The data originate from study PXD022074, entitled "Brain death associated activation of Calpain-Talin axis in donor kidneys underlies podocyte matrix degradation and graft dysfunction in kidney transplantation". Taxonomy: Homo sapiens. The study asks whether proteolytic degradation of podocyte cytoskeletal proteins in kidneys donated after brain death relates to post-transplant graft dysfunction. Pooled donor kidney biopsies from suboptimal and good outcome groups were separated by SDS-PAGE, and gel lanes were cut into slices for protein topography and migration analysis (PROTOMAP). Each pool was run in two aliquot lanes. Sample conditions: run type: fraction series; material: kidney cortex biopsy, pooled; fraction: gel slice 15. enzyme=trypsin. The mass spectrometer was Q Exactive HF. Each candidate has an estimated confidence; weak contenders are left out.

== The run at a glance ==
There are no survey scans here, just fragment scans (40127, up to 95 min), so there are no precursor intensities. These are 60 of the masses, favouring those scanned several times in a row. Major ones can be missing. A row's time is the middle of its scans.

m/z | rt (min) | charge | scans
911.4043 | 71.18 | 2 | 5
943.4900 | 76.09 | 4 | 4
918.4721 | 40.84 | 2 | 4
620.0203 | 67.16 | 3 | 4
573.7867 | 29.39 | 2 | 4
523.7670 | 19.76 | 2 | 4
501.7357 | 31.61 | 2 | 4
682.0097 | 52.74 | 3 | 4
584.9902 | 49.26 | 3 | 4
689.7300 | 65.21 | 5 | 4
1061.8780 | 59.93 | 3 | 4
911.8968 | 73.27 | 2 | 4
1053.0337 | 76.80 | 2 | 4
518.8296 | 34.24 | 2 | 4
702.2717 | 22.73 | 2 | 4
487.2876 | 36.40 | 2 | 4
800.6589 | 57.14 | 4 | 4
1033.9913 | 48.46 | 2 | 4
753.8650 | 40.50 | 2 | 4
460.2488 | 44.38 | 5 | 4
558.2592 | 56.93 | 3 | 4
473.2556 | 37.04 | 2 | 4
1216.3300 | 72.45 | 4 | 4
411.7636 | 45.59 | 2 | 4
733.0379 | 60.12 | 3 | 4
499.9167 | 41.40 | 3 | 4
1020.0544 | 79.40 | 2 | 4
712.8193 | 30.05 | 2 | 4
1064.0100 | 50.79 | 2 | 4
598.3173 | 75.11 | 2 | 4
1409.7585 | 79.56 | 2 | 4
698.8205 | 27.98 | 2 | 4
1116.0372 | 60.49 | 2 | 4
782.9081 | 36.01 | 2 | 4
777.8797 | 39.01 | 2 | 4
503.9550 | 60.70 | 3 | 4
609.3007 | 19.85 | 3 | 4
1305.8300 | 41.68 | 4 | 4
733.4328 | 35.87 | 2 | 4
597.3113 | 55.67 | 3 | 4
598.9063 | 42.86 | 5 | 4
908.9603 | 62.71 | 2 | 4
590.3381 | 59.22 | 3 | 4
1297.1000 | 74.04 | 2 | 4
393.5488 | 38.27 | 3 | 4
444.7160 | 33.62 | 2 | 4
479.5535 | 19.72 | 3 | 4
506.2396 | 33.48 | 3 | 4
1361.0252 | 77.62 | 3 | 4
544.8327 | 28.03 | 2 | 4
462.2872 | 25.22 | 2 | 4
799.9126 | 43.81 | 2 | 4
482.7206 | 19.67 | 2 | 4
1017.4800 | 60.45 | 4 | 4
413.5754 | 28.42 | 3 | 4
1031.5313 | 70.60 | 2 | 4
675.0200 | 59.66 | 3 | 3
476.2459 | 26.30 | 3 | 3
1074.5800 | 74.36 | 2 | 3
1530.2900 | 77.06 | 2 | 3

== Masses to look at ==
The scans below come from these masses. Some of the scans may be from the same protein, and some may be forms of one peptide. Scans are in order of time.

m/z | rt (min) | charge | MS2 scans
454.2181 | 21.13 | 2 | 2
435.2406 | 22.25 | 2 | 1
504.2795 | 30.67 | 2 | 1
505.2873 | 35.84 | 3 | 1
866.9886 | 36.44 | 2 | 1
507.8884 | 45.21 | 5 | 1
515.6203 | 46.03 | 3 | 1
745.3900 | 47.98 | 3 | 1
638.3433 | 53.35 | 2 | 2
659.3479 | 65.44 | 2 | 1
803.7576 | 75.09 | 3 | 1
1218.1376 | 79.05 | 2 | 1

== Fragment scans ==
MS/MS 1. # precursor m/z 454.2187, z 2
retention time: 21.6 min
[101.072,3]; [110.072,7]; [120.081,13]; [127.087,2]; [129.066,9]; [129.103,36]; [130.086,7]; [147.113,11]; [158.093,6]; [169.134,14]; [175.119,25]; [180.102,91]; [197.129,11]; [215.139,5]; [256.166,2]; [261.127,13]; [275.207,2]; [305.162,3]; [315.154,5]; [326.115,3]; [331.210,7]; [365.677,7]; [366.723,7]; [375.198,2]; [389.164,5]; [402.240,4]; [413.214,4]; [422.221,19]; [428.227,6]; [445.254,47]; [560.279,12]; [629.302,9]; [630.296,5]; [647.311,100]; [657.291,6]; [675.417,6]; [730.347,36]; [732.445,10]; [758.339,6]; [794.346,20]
Call: LM[Oxidation]SDNGVR
Confidence: confident, 99%
Next best: n/a
Peaks accounted for: 158.093: y1-NH3, 175.119: y1, 197.129: b2-CH4SO, 261.127: b2, 315.154: y6-H2O²⁺, 331.210: y3, 389.164: y7-NH3²⁺, 422.221: parent-CH4SO²⁺, 428.227: y4-NH3, 445.254: y4, 560.279: y5, 629.302: y6-H2O, 647.311: y6, 730.347: y7-CH4SO, 794.346: y7

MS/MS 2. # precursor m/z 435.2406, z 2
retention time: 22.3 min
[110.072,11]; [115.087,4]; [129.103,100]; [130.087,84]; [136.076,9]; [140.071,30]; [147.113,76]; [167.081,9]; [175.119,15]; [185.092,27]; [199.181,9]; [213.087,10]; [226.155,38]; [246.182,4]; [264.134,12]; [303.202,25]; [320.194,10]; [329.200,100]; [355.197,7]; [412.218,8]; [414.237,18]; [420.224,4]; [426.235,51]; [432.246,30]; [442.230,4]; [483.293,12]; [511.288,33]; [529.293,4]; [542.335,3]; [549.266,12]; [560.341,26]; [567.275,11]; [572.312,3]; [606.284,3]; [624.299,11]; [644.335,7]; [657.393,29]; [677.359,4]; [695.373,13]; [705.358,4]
Call: [Gln->pyro-Glu]-QTPKEGVK
Confidence: confident, 99%
Next best: n/a
Peaks accounted for: 129.103: y1-H2O, 130.087: y1-NH3, 147.113: y1, 185.092: a2, 213.087: b2, 226.155: int PK, 246.182: y2, 303.202: y3, 320.194: y6-H2O²⁺, 329.200: y6²⁺, 355.197: int PKE, 412.218: int PKEG, 414.237: y4-H2O, 420.224: b4-H2O, 426.235: parent-H2O²⁺, 432.246: y4, 511.288: int PKEGV, 542.335: y5-H2O, 549.266: b5-H2O, 560.341: y5, 567.275: b5, 606.284: b6-H2O, 624.299: b6, 657.393: y6, 705.358: b7-H2O

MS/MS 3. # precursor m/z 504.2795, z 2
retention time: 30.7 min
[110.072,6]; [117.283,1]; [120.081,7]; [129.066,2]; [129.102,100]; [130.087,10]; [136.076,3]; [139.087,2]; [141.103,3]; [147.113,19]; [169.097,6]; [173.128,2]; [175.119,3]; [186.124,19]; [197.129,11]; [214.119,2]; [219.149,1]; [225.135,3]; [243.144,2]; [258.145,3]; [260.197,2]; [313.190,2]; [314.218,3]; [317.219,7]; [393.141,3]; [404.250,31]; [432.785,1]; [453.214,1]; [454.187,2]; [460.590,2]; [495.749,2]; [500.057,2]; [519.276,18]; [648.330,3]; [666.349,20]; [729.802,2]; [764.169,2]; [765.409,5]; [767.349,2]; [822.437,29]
Call: GKGVFN[Deamidated]SGLK
Confidence: confident, 99%
Next best: n/a
Peaks accounted for: 120.081: imm F, 129.102: y1-H2O, 130.087: y1-NH3, 147.113: y1, 169.097: b2-NH3, 186.124: b2, 225.135: b3-H2O, 243.144: b3, 258.145: int SGL, 260.197: y2, 317.219: y3, 404.250: y4, 519.276: y5, 648.330: y6-H2O, 666.349: y6, 765.409: y7, 822.437: y8

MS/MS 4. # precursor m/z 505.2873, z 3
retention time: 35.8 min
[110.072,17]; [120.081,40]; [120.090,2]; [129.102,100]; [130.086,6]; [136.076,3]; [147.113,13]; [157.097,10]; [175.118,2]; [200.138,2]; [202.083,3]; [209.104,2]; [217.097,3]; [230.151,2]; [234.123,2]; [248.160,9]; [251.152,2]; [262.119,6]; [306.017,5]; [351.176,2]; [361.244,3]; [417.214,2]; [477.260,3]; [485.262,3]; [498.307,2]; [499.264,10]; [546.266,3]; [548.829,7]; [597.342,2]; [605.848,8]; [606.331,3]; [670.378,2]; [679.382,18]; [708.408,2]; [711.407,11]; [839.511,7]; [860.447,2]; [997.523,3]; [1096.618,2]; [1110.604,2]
Call: GVFNSGLKGGVHLTK
Confidence: confident, 99%
Next best: n/a
Peaks accounted for: 110.072: imm H, 120.081: imm F, 129.102: a2, 130.086: y1-NH3, 147.113: y1, 157.097: b2, 202.083: int NS, 230.151: y2-H2O, 234.123: int FN-CO, 248.160: y2, 251.152: int HL, 262.119: int FN, 351.176: int GGVH, 361.244: y3, 498.307: y4, 548.829: y11²⁺, 605.848: y12²⁺, 670.378: y13-H2O²⁺, 679.382: y13²⁺, 839.511: y8

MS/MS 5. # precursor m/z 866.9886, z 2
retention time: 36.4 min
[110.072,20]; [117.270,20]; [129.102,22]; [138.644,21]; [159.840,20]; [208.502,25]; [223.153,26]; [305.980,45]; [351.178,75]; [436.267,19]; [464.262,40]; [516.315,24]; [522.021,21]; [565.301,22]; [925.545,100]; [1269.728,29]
Call: GGVHLTKDPNVVGQLAK
Confidence: probable, 90%
Next best: n/a
Peaks accounted for: 110.072: imm H, 129.102: y1-H2O, 351.178: b4, 436.267: a5, 464.262: b5, 516.315: y5, 925.545: y9, 1269.728: y12

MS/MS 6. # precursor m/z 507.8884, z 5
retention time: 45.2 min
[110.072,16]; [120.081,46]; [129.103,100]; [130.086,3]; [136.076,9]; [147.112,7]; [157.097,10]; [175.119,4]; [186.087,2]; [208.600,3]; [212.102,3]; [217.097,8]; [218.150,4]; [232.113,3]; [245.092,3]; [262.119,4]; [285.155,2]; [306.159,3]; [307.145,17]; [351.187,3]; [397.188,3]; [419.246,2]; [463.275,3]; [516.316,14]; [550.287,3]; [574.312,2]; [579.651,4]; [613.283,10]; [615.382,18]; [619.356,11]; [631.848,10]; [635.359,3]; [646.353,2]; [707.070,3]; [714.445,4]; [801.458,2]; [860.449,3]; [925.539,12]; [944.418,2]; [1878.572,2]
Call: GVFNSGLKGGVHLTKDPNVVGQLAK
Confidence: probable, 90%
Next best: n/a
Peaks accounted for: 110.072: imm H, 120.081: imm F, 129.103: a2, 130.086: y1-NH3, 147.112: y1, 157.097: b2, 186.087: int GQ, 212.102: int PN, 218.150: y2, 262.119: int FN, 285.155: int VGQ, 463.275: y9²⁺, 516.316: y5, 615.382: y6, 635.359: y12²⁺, 714.445: y7, 801.458: y15-NH3²⁺, 860.449: b9, 925.539: y9

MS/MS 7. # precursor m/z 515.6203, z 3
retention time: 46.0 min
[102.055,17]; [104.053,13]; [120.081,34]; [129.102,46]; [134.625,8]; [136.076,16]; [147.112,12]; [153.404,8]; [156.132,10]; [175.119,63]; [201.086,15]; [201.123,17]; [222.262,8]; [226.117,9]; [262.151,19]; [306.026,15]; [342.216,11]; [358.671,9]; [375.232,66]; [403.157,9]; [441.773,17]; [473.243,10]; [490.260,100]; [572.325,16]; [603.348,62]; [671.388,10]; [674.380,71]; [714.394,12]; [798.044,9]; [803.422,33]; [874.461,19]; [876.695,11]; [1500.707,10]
Call: VNKVMVAEALDISR
Confidence: confident, 99%
Next best: n/a
Peaks accounted for: 102.055: imm E, 104.053: imm M, 175.119: y1, 201.086: int AE, 201.123: int IS, 262.151: y2, 342.216: b3, 375.232: y3, 473.243: y4-NH3, 490.260: y4, 572.325: b5, 603.348: y5, 671.388: b6, 674.380: y6, 714.394: y13-H2O²⁺, 803.422: y7, 874.461: y8

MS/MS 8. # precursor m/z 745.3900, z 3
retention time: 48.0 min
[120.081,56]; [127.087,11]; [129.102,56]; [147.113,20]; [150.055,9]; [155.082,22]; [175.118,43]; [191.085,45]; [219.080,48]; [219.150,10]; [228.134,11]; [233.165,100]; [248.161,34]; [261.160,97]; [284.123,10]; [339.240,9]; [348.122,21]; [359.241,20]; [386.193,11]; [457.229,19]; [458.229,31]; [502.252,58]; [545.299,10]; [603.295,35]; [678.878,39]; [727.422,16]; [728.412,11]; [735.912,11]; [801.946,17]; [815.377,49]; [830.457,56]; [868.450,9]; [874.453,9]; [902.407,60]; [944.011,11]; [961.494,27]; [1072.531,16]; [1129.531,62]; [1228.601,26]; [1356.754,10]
Call: M[Oxidation]AENLGFVGPLKSQAADQITK
Confidence: confident, 99%
Next best: n/a
Peaks accounted for: 120.081: imm F, 129.102: y1-H2O, 147.113: y1, 155.082: b2-CH4SO, 191.085: a2, 219.080: b2, 248.161: y2, 284.123: b3-CH4SO, 339.240: int PLK, 348.122: b3, 545.299: y10²⁺, 678.878: y13²⁺, 728.412: y14²⁺, 801.946: y15²⁺, 830.457: y16²⁺, 961.494: y9, 1356.754: y13

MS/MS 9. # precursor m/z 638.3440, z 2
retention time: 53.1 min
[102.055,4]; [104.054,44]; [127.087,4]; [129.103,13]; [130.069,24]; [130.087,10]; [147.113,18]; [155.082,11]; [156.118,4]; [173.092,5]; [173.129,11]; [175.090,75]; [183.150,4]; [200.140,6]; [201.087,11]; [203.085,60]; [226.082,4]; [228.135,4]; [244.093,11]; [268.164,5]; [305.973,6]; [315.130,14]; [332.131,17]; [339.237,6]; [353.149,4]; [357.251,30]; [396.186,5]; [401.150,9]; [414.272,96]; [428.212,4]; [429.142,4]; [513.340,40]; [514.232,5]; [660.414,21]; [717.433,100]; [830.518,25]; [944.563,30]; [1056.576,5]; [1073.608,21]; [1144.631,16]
Call: MAENLGFVGPLK
Confidence: confident, 99%
Next best: n/a
Peaks accounted for: 102.055: imm E, 104.054: imm M, 127.087: int GP-CO, 129.103: y1-H2O, 130.087: y1-NH3, 147.113: y1, 155.082: int GP, 173.092: int AE-CO, 175.090: a2, 200.140: int NL-CO, 201.087: int AE, 203.085: b2, 226.082: int EN-H2O, 228.135: int NL, 244.093: int EN, 268.164: int GPL, 315.130: int AEN, 332.131: b3, 357.251: y3, 414.272: y4, 428.212: int AENL, 429.142: b4-NH3, 513.340: y5, 660.414: y6, 717.433: y7, 830.518: y8, 944.563: y9, 1056.576: y10-NH3, 1073.608: y10, 1144.631: y11

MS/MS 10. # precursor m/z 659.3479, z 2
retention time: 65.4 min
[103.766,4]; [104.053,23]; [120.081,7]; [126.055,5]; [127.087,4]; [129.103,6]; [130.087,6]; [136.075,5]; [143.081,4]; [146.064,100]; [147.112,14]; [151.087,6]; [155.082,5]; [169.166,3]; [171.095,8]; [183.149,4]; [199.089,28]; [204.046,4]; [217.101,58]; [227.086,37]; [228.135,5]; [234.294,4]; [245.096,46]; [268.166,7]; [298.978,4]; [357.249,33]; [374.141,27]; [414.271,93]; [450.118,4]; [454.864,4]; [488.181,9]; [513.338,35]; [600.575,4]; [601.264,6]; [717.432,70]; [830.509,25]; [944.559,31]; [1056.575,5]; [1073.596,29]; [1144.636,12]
Against scan 9, this peptide measures about 42.01 Da heavier. Recurring here: that scan's y3, y4, y5, y7, y8, y9, y10 and y11. Moved by the same mass: scan 9's b2 to 245.096, b3 to 374.141.
Call: [Delta:H(2)C(2)]-M[Oxidation]AENLGFVGPLK
Confidence: probable, 90%
Next best: n/a
Peaks accounted for: 104.053: imm M, 120.081: imm F, 127.087: int GP-CO, 129.103: y1-H2O, 130.087: y1-NH3, 146.064: a1, 147.112: y1, 155.082: int GP, 217.101: a2, 227.086: b2-H2O, 228.135: int NL, 245.096: b2, 268.166: int GPL, 357.249: y3, 374.141: b3, 414.271: y4, 488.181: b4, 513.338: y5, 601.264: b5, 717.432: y7, 830.509: y8, 944.559: y9, 1056.575: y10-NH3, 1073.596: y10, 1144.636: y11

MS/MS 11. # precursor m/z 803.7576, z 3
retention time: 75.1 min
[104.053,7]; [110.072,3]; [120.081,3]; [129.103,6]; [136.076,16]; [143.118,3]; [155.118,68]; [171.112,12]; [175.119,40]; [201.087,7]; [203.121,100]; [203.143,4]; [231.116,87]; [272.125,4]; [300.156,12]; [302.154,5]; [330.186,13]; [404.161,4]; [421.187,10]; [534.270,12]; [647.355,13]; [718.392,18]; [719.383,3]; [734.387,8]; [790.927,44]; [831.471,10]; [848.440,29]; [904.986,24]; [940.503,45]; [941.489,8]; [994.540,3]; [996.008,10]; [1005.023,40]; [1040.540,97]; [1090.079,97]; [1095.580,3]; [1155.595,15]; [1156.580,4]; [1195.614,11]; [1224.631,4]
Call: VMVAEALDISRETYLAILMDR
Confidence: confident, 99%
Next best: n/a
Peaks accounted for: 104.053: imm M, 136.076: imm Y, 143.118: int VA-CO, 171.112: int VA, 175.119: y1, 201.087: int AE, 203.121: a2, 231.116: b2, 272.125: int AEA, 300.156: int VAE, 302.154: int MVA, 330.186: b3, 404.161: y3-NH3, 421.187: y3, 534.270: y4, 647.355: y5, 718.392: y6, 734.387: y12²⁺, 790.927: y13²⁺, 831.471: y7, 848.440: y14²⁺, 904.986: y15²⁺, 940.503: y16²⁺, 994.540: y8, 1005.023: y17²⁺, 1040.540: y18²⁺, 1090.079: y19²⁺, 1095.580: y9, 1155.595: y20²⁺, 1224.631: y10

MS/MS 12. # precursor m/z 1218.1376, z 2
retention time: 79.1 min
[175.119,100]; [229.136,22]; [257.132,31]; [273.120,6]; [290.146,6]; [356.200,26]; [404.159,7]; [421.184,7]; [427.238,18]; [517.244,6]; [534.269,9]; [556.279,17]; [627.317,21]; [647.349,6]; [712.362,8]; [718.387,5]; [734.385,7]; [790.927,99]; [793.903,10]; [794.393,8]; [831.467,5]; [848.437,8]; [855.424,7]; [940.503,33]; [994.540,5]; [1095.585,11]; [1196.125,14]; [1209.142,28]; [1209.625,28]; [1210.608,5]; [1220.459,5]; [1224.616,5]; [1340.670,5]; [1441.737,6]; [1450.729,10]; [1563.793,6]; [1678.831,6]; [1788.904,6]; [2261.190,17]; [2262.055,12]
Against scan 11, the neutral mass is about 26.01 Da heavier. The peaks in common include that scan's y7, y8, y9, y10, y12²⁺, y13²⁺, y14²⁺ and y16²⁺. Moved by the same mass: scan 11's b2 to 257.132, b3 to 356.200.
Call: [Delta:H(2)C(2)]-VMVAEALDISRETYLAILMDR
Confidence: probable, 90%
Next best: n/a
Peaks accounted for: 175.119: y1, 229.136: a2, 257.132: b2, 273.120: y2-NH3, 290.146: y2, 356.200: b3, 404.159: y3-NH3, 421.184: y3, 427.238: b4, 517.244: y4-NH3, 534.269: y4, 556.279: b5, 627.317: b6, 647.349: y5, 712.362: b13-H2O²⁺, 718.387: y6, 734.385: y12²⁺, 790.927: y13²⁺, 793.903: b14-H2O²⁺, 794.393: b14-NH3²⁺, 831.467: y7, 848.437: y14²⁺, 855.424: b8, 940.503: y16²⁺, 994.540: y8, 1095.585: y9, 1209.142: parent-H2O²⁺, 1209.625: parent-NH3²⁺, 1224.616: y10, 1340.670: b12, 1441.737: b13, 1450.729: y12-NH3, 1678.831: y14-NH3, 1788.904: b16

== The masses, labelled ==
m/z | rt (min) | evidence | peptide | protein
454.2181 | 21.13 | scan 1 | LM[Oxidation]SDNGVR | SUCLG2
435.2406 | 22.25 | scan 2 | [Gln->pyro-Glu]-QTPKEGVK | SUCLG2
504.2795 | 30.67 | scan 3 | GKGVFN[Deamidated]SGLK | SUCLG2
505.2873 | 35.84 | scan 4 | GVFNSGLKGGVHLTK | SUCLG2
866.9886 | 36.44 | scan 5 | GGVHLTKDPNVVGQLAK | SUCLG2
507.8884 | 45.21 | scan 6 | GVFNSGLKGGVHLTKDPNVVGQLAK | SUCLG2
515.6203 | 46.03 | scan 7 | VNKVMVAEALDISR | SUCLG2
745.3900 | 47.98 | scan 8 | M[Oxidation]AENLGFVGPLKSQAADQITK | SUCLG2
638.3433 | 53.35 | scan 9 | MAENLGFVGPLK | SUCLG2
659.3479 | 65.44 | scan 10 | [Delta:H(2)C(2)]-M[Oxidation]AENLGFVGPLK | SUCLG2
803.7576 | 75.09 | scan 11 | VMVAEALDISRETYLAILMDR | SUCLG2
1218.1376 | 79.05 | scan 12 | [Delta:H(2)C(2)]-VMVAEALDISRETYLAILMDR | SUCLG2

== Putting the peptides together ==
- Scans 1, 2, 3, 4, 5, 6, 7, 8, 9, 10, 11 and 12: 10 peptides of Succinate--CoA ligase [GDP-forming] subunit beta, mitochondrial (SUCLG2, Q96I99). These scans cover residues 48-55, 92-118, 129-160 and 207-227 of its 432 residues.